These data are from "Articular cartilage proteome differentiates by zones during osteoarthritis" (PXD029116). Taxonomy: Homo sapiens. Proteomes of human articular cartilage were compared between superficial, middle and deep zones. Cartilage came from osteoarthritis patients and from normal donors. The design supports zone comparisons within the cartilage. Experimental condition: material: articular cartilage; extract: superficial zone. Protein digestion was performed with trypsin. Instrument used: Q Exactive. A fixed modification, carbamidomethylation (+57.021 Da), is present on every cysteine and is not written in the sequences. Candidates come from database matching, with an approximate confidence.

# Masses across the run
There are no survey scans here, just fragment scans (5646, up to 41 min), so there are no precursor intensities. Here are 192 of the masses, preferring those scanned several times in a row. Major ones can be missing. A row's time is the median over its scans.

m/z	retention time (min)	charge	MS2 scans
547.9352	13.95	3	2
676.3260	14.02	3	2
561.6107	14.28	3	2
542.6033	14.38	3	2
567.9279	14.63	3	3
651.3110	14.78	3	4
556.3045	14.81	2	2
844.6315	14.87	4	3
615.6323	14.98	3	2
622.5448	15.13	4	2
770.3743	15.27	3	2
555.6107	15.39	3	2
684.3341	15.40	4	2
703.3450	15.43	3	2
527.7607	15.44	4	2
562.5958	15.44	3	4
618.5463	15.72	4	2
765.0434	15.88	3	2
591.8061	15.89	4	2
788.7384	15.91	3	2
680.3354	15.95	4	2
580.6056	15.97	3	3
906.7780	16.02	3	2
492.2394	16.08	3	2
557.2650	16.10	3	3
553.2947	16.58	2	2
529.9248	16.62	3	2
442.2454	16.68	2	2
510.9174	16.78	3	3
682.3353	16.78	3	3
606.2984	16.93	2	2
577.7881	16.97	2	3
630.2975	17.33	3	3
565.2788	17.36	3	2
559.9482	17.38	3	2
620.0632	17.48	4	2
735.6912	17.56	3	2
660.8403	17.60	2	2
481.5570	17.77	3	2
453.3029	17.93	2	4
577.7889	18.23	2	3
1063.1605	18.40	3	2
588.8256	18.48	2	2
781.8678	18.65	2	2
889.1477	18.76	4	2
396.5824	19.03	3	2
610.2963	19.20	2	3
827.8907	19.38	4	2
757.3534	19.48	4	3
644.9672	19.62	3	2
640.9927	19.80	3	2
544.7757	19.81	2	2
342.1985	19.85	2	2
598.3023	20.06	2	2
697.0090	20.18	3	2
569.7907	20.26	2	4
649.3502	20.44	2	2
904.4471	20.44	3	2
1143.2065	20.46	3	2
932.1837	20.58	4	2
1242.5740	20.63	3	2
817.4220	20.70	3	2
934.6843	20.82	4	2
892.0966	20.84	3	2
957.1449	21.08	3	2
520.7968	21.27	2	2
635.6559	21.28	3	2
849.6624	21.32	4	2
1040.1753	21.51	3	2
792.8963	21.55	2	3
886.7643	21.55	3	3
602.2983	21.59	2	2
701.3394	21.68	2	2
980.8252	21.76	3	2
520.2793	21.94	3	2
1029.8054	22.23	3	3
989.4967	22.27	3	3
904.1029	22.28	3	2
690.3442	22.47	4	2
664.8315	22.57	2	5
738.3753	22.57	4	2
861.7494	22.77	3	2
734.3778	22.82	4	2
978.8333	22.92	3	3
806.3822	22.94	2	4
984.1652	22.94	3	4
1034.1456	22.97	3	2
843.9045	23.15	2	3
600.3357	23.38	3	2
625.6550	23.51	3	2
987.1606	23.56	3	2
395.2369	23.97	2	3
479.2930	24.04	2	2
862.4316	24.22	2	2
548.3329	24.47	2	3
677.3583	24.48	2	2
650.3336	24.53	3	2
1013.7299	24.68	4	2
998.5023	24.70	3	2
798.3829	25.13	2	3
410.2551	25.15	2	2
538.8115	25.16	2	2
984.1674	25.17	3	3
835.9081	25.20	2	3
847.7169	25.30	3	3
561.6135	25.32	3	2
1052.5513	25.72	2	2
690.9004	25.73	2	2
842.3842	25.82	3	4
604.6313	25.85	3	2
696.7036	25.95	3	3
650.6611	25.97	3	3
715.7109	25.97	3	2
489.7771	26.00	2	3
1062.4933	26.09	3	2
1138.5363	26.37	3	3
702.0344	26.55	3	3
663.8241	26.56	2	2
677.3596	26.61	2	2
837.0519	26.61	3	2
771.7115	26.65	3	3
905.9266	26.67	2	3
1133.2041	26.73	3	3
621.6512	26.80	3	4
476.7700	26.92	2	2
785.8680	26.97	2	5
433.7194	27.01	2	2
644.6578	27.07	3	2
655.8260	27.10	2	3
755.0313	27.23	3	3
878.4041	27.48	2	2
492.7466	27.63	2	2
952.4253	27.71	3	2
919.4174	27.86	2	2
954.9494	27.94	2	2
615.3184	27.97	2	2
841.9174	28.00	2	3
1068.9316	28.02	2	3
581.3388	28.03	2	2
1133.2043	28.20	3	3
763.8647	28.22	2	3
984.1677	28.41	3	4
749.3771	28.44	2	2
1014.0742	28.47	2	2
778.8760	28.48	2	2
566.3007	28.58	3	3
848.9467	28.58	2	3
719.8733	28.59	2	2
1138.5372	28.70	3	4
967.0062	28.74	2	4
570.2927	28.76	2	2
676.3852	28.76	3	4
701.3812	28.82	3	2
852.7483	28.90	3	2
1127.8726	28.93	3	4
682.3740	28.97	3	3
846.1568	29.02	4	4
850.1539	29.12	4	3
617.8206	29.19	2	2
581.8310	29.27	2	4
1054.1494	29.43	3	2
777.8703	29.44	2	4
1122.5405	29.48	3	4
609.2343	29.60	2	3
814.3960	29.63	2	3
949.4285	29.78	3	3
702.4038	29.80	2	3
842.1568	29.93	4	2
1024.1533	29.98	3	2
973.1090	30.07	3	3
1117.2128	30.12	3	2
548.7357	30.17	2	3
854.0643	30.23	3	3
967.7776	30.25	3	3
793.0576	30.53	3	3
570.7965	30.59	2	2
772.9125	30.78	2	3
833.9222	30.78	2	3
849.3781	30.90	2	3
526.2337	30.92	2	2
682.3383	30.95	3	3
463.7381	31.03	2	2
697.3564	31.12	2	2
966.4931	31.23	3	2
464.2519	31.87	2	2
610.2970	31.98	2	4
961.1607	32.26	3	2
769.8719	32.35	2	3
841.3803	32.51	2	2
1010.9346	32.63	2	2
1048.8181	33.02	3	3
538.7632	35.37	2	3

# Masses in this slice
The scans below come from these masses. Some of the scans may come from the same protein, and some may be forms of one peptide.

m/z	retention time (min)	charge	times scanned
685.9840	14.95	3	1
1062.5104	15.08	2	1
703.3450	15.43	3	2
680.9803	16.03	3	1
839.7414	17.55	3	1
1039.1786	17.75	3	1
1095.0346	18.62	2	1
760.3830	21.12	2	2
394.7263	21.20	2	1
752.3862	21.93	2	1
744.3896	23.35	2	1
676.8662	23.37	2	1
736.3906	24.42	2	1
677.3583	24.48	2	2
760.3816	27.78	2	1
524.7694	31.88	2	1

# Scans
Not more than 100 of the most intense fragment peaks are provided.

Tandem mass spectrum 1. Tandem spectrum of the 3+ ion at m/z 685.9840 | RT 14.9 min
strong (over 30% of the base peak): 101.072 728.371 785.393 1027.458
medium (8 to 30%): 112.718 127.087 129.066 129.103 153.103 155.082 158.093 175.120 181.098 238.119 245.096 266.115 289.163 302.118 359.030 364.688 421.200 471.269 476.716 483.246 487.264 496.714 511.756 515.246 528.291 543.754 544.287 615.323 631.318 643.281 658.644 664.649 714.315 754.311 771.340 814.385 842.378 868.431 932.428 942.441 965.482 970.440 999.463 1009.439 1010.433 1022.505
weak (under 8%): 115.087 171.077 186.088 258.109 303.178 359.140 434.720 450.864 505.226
Call: QGDRGEAGAQGPM[Oxidation]GP[Oxidation]SGPAGAR
Reliability: 40%
Other contenders: QGDRGEAGAQGPM[Oxidation]GPSGP[Oxidation]AGAR [25%]; another sequence or form [35%]
The peaks do not settle the modification site.
Source protein: Collagen alpha-1(II) chain (COL2A1, P02458), if the peptide is right
Assignments for the first candidate:
175.120 y1
303.178 y3
471.269 y5
528.291 y6
615.323 y7
728.371 y8
364.688 y8++
785.393 y9
932.428 y10
515.246 y11++
543.754 y12++
186.088 b2
643.281 b6
714.315 b7
771.340 b8
842.378 b9
970.440 b10
1027.458 b11
868.431 y10-CH4SO
965.482 y11-CH4SO
483.246 y11-CH4SO++
1022.505 y12-CH4SO
511.756 y12-CH4SO++
754.311 b8-NH3
476.716 b10-H2O++
1009.439 b11-H2O
1010.433 b11-NH3
505.226 b11-H2O++
101.072 a1
158.093 a2
814.385 a9
942.441 a10
999.463 a11
664.649 p-CH4SO+++
127.087 int(GP-CO)
129.066 int(AG)
155.082 int(GP)
171.077 int(GP[Oxidation])
245.096 int(PM[Oxidation])
258.109 int(GEA)
302.118 int(GPM[Oxidation])
359.140 int(GPM[Oxidation]G)

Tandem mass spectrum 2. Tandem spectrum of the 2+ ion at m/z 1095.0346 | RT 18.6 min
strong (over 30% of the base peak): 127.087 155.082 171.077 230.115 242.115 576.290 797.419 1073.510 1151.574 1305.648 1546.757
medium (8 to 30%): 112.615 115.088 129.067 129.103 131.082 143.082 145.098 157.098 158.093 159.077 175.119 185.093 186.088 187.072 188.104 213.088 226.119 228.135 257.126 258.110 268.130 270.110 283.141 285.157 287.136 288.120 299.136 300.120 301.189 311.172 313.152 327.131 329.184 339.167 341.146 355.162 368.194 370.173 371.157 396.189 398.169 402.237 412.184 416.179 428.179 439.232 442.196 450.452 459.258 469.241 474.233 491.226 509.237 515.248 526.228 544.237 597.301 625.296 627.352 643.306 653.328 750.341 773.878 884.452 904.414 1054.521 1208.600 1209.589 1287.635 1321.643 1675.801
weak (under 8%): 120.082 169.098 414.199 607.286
Call: GETGAVGAP[Oxidation]GAPGPP[Oxidation]GSP[Oxidation]GPAGPTGK
Reliability: 70%
Other contenders: another sequence or form [30%]
Source protein: Collagen alpha-1(II) chain (COL2A1, P02458), if the peptide is right
Assignments:
402.237 y4
459.258 y5
627.352 y7
797.419 y9
884.452 y10
1054.521 y12
1151.574 y13
576.290 y13++
1208.600 y14
1305.648 y15
653.328 y15++
1546.757 y18
773.878 y18++
187.072 b2
288.120 b3
416.179 b5
515.248 b6
643.306 b8
129.103 y1-H2O
1287.635 y15-H2O
270.110 b3-H2O
327.131 b4-H2O
398.169 b5-H2O
625.296 b8-H2O
159.077 a2
226.119 int(GAP)
228.135 int(GAV)
230.115 int(TGA)
242.115 int(GAP[Oxidation])
258.110 int(P[Oxidation]GS)
268.130 int(GPP[Oxidation])
283.141 int(GAPG)
285.157 int(GAVG)
299.136 int(GAP[Oxidation]G)
313.152 int(AP[Oxidation]GA)
329.184 int(TGAV)
339.167 int(P[Oxidation]GAP)
355.162 int(PP[Oxidation]GS)
371.157 int(P[Oxidation]GSP[Oxidation])
396.189 int(P[Oxidation]GAPG)
428.179 int(P[Oxidation]GSP[Oxidation]G)
509.237 int(PGPP[Oxidation]GS)

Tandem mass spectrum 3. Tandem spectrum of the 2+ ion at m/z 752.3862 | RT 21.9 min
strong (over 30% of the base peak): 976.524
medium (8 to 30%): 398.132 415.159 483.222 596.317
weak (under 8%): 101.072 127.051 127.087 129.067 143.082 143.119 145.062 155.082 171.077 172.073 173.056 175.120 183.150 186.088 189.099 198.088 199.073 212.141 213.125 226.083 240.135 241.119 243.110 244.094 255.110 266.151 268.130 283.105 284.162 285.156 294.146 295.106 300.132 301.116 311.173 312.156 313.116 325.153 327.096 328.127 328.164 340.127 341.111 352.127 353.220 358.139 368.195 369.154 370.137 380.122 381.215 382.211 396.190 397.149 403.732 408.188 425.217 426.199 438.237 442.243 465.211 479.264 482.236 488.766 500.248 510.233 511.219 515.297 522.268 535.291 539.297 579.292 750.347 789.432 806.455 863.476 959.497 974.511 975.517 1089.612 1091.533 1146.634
Call: DGANGIP[Oxidation]GPIGPP[Oxidation]GPR
Reliability: 65%
Other contenders: DGANGIP[Oxidation]GPIGPPGP[Oxidation]R [10%]; another sequence or form [25%]
The peaks do not settle the modification site.
Source protein: Collagen alpha-1(II) chain (COL2A1, P02458), if the peptide is right
Assignments for the first candidate:
175.120 y1
442.243 y4
539.297 y5
596.317 y6
806.455 y8
403.732 y8++
863.476 y9
976.524 y10
488.766 y10++
1089.612 y11
1146.634 y12
173.056 b2
244.094 b3
358.139 b4
415.159 b5
425.217 y4-NH3
522.268 y5-NH3
579.292 y6-NH3
789.432 y8-NH3
959.497 y10-NH3
226.083 b3-H2O
340.127 b4-H2O
341.111 b4-NH3
397.149 b5-H2O
398.132 b5-NH3
510.233 b6-H2O
511.219 b6-NH3
145.062 a2
101.072 int(GA-CO)
127.087 int(GP-CO)
129.067 int(GA)
143.082 int(P[Oxidation]G-CO)
155.082 int(GP)
171.077 int(P[Oxidation]G)
172.073 int(NG)
186.088 int(AN)
243.110 int(GAN)
268.130 int(P[Oxidation]GP)
284.162 int(GIP[Oxidation])
285.156 int(NGI)
300.132 int(GANG)
325.153 int(GPP[Oxidation]G)
381.215 int(IP[Oxidation]GP)
438.237 int(P[Oxidation]GPIG)
535.291 int(P[Oxidation]GPIGP)

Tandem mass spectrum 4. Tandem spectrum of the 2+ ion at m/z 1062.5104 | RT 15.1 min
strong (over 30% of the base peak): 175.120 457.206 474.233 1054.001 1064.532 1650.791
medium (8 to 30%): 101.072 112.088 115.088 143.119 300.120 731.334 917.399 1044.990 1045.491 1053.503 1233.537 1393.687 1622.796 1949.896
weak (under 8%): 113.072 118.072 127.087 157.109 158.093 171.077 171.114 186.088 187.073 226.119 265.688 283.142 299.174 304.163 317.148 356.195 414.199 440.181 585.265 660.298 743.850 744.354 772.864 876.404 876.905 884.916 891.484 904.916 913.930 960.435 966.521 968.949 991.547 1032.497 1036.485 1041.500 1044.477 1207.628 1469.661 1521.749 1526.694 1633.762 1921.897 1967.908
Call: unknown

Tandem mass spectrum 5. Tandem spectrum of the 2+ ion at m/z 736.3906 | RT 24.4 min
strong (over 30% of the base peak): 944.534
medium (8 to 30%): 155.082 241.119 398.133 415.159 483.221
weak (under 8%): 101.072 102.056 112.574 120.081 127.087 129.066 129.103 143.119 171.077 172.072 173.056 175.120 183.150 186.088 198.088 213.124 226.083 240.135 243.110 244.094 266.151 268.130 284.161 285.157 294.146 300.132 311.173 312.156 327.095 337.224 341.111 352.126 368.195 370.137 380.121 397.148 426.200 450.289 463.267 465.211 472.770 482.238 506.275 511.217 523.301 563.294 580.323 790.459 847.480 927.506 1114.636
Call: DGANGIPGPIGPPGPR
Reliability: 99%
Source protein: Collagen alpha-1(II) chain (COL2A1, P02458)
Assignments:
175.120 y1
523.301 y5
580.323 y6
790.459 y8
847.480 y9
944.534 y10
472.770 y10++
1114.636 y12
173.056 b2
244.094 b3
415.159 b5
506.275 y5-NH3
563.294 y6-NH3
927.506 y10-NH3
226.083 b3-H2O
341.111 b4-NH3
397.148 b5-H2O
398.133 b5-NH3
511.217 b6-NH3
101.072 int(GA-CO)
127.087 int(PG-CO)
129.066 int(GA)
155.082 int(PG)
172.072 int(NG)
186.088 int(AN)
243.110 int(GAN)
285.157 int(NGI)
300.132 int(GANG)

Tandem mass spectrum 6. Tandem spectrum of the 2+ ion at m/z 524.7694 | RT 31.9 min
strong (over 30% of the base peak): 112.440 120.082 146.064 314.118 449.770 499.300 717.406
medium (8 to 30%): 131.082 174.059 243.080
Call: [Acetyl]-MSAFAGLGPR
Reliability: 90%
Source protein: Collagen alpha-1(II) chain (COL2A1, P02458)
Assignments:
499.300 y5
717.406 y7
174.059 b1
243.080 b2-H2O
314.118 b3-H2O
146.064 a1
120.082 F immonium

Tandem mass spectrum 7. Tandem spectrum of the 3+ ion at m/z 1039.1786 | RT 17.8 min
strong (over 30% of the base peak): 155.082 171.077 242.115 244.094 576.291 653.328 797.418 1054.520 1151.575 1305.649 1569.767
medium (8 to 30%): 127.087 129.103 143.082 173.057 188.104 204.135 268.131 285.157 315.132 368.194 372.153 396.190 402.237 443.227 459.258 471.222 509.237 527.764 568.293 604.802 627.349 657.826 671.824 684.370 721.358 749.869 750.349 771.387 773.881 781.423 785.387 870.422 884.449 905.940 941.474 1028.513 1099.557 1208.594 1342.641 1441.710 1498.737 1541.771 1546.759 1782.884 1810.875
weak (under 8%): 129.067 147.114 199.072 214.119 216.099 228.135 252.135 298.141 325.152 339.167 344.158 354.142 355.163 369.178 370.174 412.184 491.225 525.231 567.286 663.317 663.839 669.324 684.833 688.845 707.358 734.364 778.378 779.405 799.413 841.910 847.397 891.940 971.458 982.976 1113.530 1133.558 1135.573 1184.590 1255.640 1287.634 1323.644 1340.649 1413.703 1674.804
Call: DGAAGVKGDRGETGAVGAP[Oxidation]GAPGPP[Oxidation]GSP[Oxidation]GPAGPTGK
Reliability: 75%
Other contenders: another sequence or form [25%]
Source protein: Collagen alpha-1(II) chain (COL2A1, P02458), if the peptide is right
Assignments:
147.114 y1
204.135 y2
402.237 y4
459.258 y5
627.349 y7
684.370 y8
797.418 y9
884.449 y10
941.474 y11
1054.520 y12
527.764 y12++
1151.575 y13
576.291 y13++
1208.594 y14
604.802 y14++
1305.649 y15
653.328 y15++
688.845 y16++
1546.759 y18
773.881 y18++
1674.804 y20
173.057 b2
244.094 b3
315.132 b4
372.153 b5
471.222 b6
1113.530 b12
1342.641 b15
671.824 b15++
1441.710 b16
721.358 b16++
1498.737 b17
749.869 b17++
1569.767 b18
785.387 b18++
841.910 b19++
870.422 b20++
1810.875 b21
905.940 b21++
982.976 b23++
129.103 y1-H2O
779.405 y9-H2O
1133.558 y13-H2O
567.286 y13-H2O++
1287.634 y15-H2O
354.142 b5-H2O
663.317 b15-NH3++
216.099 a3
344.158 a5
443.227 a6
1541.771 a18
1782.884 a21
127.087 int(PG-CO)
129.067 int(GA)
143.082 int(AA)
155.082 int(PG)
171.077 int(P[Oxidation]G)
228.135 int(AGV)
242.115 int(GAP[Oxidation])
252.135 int(PGP)
268.131 int(GPP[Oxidation])
285.157 int(GAVG)
325.152 int(GPP[Oxidation]G)
339.167 int(P[Oxidation]GAP)
355.163 int(PP[Oxidation]GS)
396.190 int(P[Oxidation]GAPG)
509.237 int(PGPP[Oxidation]GS)
525.231 int(PP[Oxidation]GSP[Oxidation]G)

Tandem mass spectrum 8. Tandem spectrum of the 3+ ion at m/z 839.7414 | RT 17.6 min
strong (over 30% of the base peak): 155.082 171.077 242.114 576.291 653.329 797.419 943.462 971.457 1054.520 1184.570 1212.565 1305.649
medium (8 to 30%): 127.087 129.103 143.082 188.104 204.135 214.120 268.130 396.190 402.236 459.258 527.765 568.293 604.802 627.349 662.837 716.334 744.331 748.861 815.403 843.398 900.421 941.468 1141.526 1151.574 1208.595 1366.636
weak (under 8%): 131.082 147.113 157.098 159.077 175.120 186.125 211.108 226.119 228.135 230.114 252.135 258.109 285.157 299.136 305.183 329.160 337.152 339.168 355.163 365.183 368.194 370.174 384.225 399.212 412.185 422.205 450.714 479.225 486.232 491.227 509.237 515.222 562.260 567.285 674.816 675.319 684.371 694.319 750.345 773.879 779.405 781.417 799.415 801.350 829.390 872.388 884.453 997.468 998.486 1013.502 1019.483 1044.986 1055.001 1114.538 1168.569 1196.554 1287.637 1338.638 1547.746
Call: GDRGETGAVGAP[Oxidation]GAPGPP[Oxidation]GSP[Oxidation]GPAGPTGK
Reliability: 75%
Other contenders: another sequence or form [25%]
Source protein: Collagen alpha-1(II) chain (COL2A1, P02458), if the peptide is right
Assignments:
147.113 y1
204.135 y2
305.183 y3
402.236 y4
459.258 y5
627.349 y7
684.371 y8
797.419 y9
399.212 y9++
884.453 y10
941.468 y11
1054.520 y12
527.765 y12++
1151.574 y13
576.291 y13++
1208.595 y14
604.802 y14++
1305.649 y15
653.329 y15++
773.879 y18++
329.160 b3
515.222 b5
337.152 b7++
744.331 b8
843.398 b9
422.205 b9++
900.421 b10
450.714 b10++
971.457 b11
486.232 b11++
1141.526 b13
1212.565 b14
1366.636 b16
129.103 y1-H2O
186.125 y2-H2O
384.225 y4-H2O
779.405 y9-H2O
567.285 y13-H2O++
1287.637 y15-H2O
562.260 b13-H2O++
674.816 b16-H2O++
716.334 a8
815.403 a9
943.462 a11
1184.570 a14
1338.638 a16
127.087 int(PG-CO)
131.082 int(TG-CO)
143.082 int(P[Oxidation]G-CO)
155.082 int(PG)
157.098 int(VG)
159.077 int(TG)
171.077 int(P[Oxidation]G)
211.108 int(PP[Oxidation])
226.119 int(GAP)
228.135 int(GAV)
230.114 int(TGA)
242.114 int(GAP[Oxidation])
252.135 int(PGP)
258.109 int(P[Oxidation]GS)
268.130 int(GPP[Oxidation])
285.157 int(GAVG)
299.136 int(GAP[Oxidation]G)
339.168 int(P[Oxidation]GAP)
355.163 int(PP[Oxidation]GS)
365.183 int(PGPP[Oxidation])
396.190 int(P[Oxidation]GAPG)
509.237 int(PGPP[Oxidation]GS)
675.319 b16-H2O++ M+1

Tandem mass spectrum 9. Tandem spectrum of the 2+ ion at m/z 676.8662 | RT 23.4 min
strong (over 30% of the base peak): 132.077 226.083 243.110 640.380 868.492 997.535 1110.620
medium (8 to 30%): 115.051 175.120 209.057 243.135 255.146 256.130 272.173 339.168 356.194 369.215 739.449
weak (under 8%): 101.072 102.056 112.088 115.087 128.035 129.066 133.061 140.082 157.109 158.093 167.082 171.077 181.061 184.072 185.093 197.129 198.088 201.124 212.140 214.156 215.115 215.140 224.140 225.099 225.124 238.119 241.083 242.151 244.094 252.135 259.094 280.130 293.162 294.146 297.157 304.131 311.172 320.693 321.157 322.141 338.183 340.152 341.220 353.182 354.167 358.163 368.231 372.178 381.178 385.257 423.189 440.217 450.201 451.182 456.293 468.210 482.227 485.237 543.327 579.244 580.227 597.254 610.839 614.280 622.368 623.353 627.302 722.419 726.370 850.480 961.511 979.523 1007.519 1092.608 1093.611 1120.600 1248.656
Call: NQLEEVPSALPR
Reliability: 99%
Source protein: Prolargin (PRELP, P51888)
Assignments:
175.120 y1
272.173 y2
385.257 y3
456.293 y4
543.327 y5
640.380 y6
320.693 y6++
739.449 y7
868.492 y8
997.535 y9
1110.620 y10
243.110 b2
356.194 b3
485.237 b4
614.280 b5
157.109 y1-H2O
158.093 y1-NH3
255.146 y2-NH3
368.231 y3-NH3
622.368 y6-H2O
623.353 y6-NH3
722.419 y7-NH3
850.480 y8-H2O
979.523 y9-H2O
1092.608 y10-H2O
610.839 y11-H2O++
225.099 b2-H2O
226.083 b2-NH3
338.183 b3-H2O
339.168 b3-NH3
468.210 b4-NH3
597.254 b5-NH3
215.115 a2
167.082 int(PS-H2O)
185.093 int(PS)
197.129 int(VP)
214.156 int(QL-CO)
215.140 int(LE-CO)
225.124 int(LE-H2O)
238.119 int(PSA-H2O)
241.083 int(EE-H2O)
242.151 int(QL)
243.135 int(LE)
256.130 int(PSA)
259.094 int(EE)
340.152 int(EEV-H2O)
354.167 int(LEE-H2O)
358.163 int(EEV)
369.215 int(PSAL)
372.178 int(LEE)
101.072 Q immonium
102.056 E immonium
112.088 R-NH3 immonium
1093.611 y10-H2O M+1

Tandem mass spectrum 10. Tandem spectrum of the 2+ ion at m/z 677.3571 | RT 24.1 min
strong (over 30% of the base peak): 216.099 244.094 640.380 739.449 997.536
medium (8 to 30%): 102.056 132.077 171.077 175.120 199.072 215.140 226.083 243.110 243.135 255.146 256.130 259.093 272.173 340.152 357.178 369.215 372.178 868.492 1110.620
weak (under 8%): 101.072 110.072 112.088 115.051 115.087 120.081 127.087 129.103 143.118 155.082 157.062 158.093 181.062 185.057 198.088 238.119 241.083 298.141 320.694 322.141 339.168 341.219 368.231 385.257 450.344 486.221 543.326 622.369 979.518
Call: N[Deamidated]QLEEVPSALPR
Reliability: 50%
Other contenders: NQ[Deamidated]LEEVPSALPR [50%]
The peaks do not settle the modification site.
Source protein: Prolargin (PRELP, P51888)
Assignments for the first candidate:
175.120 y1
272.173 y2
385.257 y3
543.326 y5
640.380 y6
320.694 y6++
739.449 y7
868.492 y8
997.536 y9
1110.620 y10
244.094 b2
357.178 b3
486.221 b4
158.093 y1-NH3
255.146 y2-NH3
368.231 y3-NH3
622.369 y6-H2O
979.518 y9-H2O
226.083 b2-H2O
339.168 b3-H2O
340.152 b3-NH3
216.099 a2
215.140 int(LE-CO)
238.119 int(PSA-H2O)
241.083 int(EE-H2O)
243.135 int(LE)
256.130 int(PSA)
259.093 int(EE)
369.215 int(PSAL)
372.178 int(LEE)
101.072 Q immonium
102.056 E immonium
112.088 R-NH3 immonium

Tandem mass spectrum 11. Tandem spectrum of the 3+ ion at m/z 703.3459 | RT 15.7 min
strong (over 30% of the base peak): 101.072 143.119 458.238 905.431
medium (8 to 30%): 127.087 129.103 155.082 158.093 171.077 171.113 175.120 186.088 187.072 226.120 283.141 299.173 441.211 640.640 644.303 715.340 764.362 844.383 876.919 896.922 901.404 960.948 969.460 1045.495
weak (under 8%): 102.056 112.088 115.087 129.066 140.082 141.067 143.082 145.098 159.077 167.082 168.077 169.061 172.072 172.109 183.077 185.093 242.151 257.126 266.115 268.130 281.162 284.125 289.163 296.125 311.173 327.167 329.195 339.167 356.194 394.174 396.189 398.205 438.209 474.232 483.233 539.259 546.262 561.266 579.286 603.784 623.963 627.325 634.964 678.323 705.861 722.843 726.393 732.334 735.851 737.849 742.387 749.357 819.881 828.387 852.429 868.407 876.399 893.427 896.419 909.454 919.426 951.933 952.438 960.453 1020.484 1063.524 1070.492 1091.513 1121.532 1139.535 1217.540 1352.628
Call: unknown

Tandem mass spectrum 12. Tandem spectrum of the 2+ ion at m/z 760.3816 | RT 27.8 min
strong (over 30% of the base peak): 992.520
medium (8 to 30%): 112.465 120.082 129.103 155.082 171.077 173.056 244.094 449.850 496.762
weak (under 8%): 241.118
Call: DGANGIP[Oxidation]GP[Oxidation]IGPP[Oxidation]GPR
Reliability: 10%
Other contenders: DGANGIP[Oxidation]GPIGP[Oxidation]P[Oxidation]GPR [10%]; DGANGIP[Oxidation]GPIGPP[Oxidation]GP[Oxidation]R [10%]; another sequence or form [70%]
The peaks do not settle the modification site.
Source protein: Collagen alpha-1(II) chain (COL2A1, P02458), if the peptide is right
Assignments for the first candidate:
992.520 y10
496.762 y10++
173.056 b2
244.094 b3
155.082 int(GP)
171.077 int(P[Oxidation]G)

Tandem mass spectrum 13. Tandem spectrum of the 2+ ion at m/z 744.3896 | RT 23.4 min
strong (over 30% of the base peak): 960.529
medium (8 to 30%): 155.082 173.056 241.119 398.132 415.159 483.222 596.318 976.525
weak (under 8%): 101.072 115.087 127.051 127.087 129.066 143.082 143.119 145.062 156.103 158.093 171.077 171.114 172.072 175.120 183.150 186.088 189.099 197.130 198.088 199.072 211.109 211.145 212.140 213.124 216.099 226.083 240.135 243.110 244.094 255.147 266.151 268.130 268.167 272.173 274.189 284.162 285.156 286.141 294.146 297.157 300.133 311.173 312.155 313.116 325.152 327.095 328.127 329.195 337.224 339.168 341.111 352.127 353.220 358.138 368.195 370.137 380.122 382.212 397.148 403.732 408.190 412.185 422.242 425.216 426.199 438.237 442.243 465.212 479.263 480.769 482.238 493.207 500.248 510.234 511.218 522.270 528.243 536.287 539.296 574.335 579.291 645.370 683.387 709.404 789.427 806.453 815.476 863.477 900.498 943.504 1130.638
Relative to scan 5, this peptide measures about 16.00 Da heavier. The peaks in common include scan 5's b2, b3, b5 and y1. Shifted by that mass: that scan's y5 to 539.296, y6 to 596.318, y8 to 806.453, y9 to 863.477, y10 to 960.529.
Call: DGANGIPGPIGPP[Oxidation]GPR
Reliability: 75%
Other contenders: another sequence or form [25%]
Source protein: Collagen alpha-1(II) chain (COL2A1, P02458), if the peptide is right
Assignments:
175.120 y1
272.173 y2
329.195 y3
442.243 y4
539.296 y5
596.318 y6
709.404 y7
806.453 y8
403.732 y8++
863.477 y9
960.529 y10
480.769 y10++
1130.638 y12
173.056 b2
244.094 b3
358.138 b4
415.159 b5
528.243 b6
158.093 y1-NH3
255.147 y2-NH3
425.216 y4-NH3
522.270 y5-NH3
579.291 y6-NH3
789.427 y8-NH3
943.504 y10-NH3
226.083 b3-H2O
341.111 b4-NH3
397.148 b5-H2O
398.132 b5-NH3
510.234 b6-H2O
511.218 b6-NH3
145.062 a2
216.099 a3
500.248 a6
101.072 int(GA-CO)
127.087 int(PG-CO)
129.066 int(GA)
143.082 int(P[Oxidation]G-CO)
143.119 int(GI-CO)
155.082 int(PG)
171.077 int(P[Oxidation]G)
171.114 int(GI)
172.072 int(NG)
183.150 int(IP-CO)
186.088 int(AN)
211.109 int(PP[Oxidation])
211.145 int(IP)
243.110 int(GAN)
268.130 int(GPP[Oxidation])
268.167 int(GIP)
285.156 int(NGI)
300.133 int(GANG)
325.152 int(GPP[Oxidation]G)
382.212 int(NGIP)
422.242 int(PGPIG)

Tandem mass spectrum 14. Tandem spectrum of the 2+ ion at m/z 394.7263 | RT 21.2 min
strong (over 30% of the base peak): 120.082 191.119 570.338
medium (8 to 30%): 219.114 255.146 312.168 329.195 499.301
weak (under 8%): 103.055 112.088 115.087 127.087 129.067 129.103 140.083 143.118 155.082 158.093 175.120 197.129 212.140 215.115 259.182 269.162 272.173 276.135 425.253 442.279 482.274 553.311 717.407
Call: AFAGLGPR
Reliability: 99%
Source protein: Collagen alpha-1(II) chain (COL2A1, P02458)
Assignments:
175.120 y1
272.173 y2
329.195 y3
442.279 y4
499.301 y5
570.338 y6
717.407 y7
219.114 b2
158.093 y1-NH3
255.146 y2-NH3
312.168 y3-NH3
425.253 y4-NH3
482.274 y5-NH3
553.311 y6-NH3
191.119 a2
127.087 int(GP-CO)
129.067 int(AG)
155.082 int(GP)
276.135 int(FAG)
112.088 R-NH3 immonium
120.082 F immonium

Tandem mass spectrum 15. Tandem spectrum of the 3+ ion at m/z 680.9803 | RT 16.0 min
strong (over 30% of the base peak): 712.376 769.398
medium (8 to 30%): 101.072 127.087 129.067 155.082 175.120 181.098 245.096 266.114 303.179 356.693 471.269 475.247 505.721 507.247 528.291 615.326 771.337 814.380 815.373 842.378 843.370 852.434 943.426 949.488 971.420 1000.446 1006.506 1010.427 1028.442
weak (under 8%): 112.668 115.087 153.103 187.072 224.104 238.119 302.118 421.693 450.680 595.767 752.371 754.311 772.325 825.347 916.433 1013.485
Call: QGDRGEAGAQ[Deamidated]GPM[Oxidation]GPSGPAGAR
Reliability: 60%
Other contenders: Q[Deamidated]GDRGEAGAQGPM[Oxidation]GPSGPAGAR [30%]
The peaks do not settle the modification site.
Source protein: Collagen alpha-1(II) chain (COL2A1, P02458)
Assignments for the first candidate:
175.120 y1
303.179 y3
471.269 y5
528.291 y6
615.326 y7
712.376 y8
356.693 y8++
769.398 y9
916.433 y10
1013.485 y11
507.247 y11++
771.337 b8
842.378 b9
421.693 b9++
971.420 b10
1028.442 b11
752.371 y9-NH3
852.434 y10-CH4SO
949.488 y11-CH4SO
475.247 y11-CH4SO++
1006.506 y12-CH4SO
754.311 b8-NH3
825.347 b9-NH3
1010.427 b11-H2O
505.721 b11-H2O++
101.072 a1
814.380 a9
943.426 a10
1000.446 a11
127.087 int(GP-CO)
129.067 int(AG)
155.082 int(GP)
187.072 int(GE)
245.096 int(PM[Oxidation])
302.118 int(GPM[Oxidation])

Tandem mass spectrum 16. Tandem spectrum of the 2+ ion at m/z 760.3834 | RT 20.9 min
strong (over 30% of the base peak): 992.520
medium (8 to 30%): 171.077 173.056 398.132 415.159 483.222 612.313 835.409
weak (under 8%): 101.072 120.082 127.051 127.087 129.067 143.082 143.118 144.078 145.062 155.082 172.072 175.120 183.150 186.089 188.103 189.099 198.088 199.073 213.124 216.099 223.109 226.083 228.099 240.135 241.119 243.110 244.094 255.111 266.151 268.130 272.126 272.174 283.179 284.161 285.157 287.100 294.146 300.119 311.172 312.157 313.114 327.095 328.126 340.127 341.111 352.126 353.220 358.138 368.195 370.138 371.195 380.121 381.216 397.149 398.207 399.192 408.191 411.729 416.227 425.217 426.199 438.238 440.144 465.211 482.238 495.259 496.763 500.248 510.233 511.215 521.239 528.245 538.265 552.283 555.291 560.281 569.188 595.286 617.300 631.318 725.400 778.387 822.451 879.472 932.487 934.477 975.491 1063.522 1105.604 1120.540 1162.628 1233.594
Against scan 5, the neutral mass is about 47.99 Da heavier. Recurring here: that scan's b2, b3, b5 and y1. Moved by the same mass, divided by the ion's charge: scan 5's y10 to 992.520, y10++ to 496.763, y12 to 1162.628.
Call: DGANGIP[Oxidation]GPIGP[Oxidation]P[Oxidation]GPR
Reliability: 70%
Other contenders: another sequence or form [30%]
Source protein: Collagen alpha-1(II) chain (COL2A1, P02458), if the peptide is right
Assignments:
175.120 y1
272.174 y2
555.291 y5
612.313 y6
725.400 y7
822.451 y8
411.729 y8++
879.472 y9
992.520 y10
496.763 y10++
1105.604 y11
1162.628 y12
173.056 b2
244.094 b3
358.138 b4
415.159 b5
528.245 b6
425.217 y4-NH3
538.265 y5-NH3
595.286 y6-NH3
975.491 y10-NH3
226.083 b3-H2O
340.127 b4-H2O
341.111 b4-NH3
397.149 b5-H2O
398.132 b5-NH3
510.233 b6-H2O
511.215 b6-NH3
145.062 a2
216.099 a3
500.248 a6
101.072 int(GA-CO)
127.087 int(GP-CO)
129.067 int(GA)
143.082 int(P[Oxidation]G-CO)
144.078 int(NG-CO)
155.082 int(GP)
171.077 int(P[Oxidation]G)
172.072 int(NG)
186.089 int(AN)
243.110 int(GAN)
268.130 int(P[Oxidation]GP)
284.161 int(GIP[Oxidation])
285.157 int(NGI)
381.216 int(IP[Oxidation]GP)
398.207 int(NGIP[Oxidation])
438.238 int(P[Oxidation]GPIG)

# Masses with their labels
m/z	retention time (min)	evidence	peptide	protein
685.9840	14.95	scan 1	QGDRGEAGAQGPM[Oxidation]GP[Oxidation]SGPAGAR (only a guess)	COL2A1, if the peptide is right
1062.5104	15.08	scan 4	unlabelled	-
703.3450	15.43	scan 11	unlabelled	-
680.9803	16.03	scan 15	QGDRGEAGAQ[Deamidated]GPM[Oxidation]GPSGPAGAR (site uncertain)	COL2A1
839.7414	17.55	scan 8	GDRGETGAVGAP[Oxidation]GAPGPP[Oxidation]GSP[Oxidation]GPAGPTGK (uncertain)	COL2A1, if the peptide is right
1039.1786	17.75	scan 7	DGAAGVKGDRGETGAVGAP[Oxidation]GAPGPP[Oxidation]GSP[Oxidation]GPAGPTGK (uncertain)	COL2A1, if the peptide is right
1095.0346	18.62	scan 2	GETGAVGAP[Oxidation]GAPGPP[Oxidation]GSP[Oxidation]GPAGPTGK (uncertain)	COL2A1, if the peptide is right
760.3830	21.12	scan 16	DGANGIP[Oxidation]GPIGP[Oxidation]P[Oxidation]GPR (uncertain)	COL2A1, if the peptide is right
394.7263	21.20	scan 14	AFAGLGPR	COL2A1
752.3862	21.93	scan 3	DGANGIP[Oxidation]GPIGPP[Oxidation]GPR (uncertain)	COL2A1, if the peptide is right
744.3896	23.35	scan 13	DGANGIPGPIGPP[Oxidation]GPR (uncertain)	COL2A1, if the peptide is right
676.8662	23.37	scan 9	NQLEEVPSALPR	PRELP
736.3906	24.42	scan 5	DGANGIPGPIGPPGPR	COL2A1
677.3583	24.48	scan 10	N[Deamidated]QLEEVPSALPR (site uncertain)	PRELP
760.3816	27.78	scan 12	DGANGIP[Oxidation]GP[Oxidation]IGPP[Oxidation]GPR (only a guess)	COL2A1, if the peptide is right
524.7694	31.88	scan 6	[Acetyl]-MSAFAGLGPR	COL2A1

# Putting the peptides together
- Scans 5, 6, 14 and 15: 4 peptides of Collagen alpha-1(II) chain (COL2A1, P02458). These scans cover residues 1085-1106, 1175-1190 and 1220-1229 of its 1487 residues. Scans 1, 2, 3, 7, 8, 12, 13 and 16 may belong here too.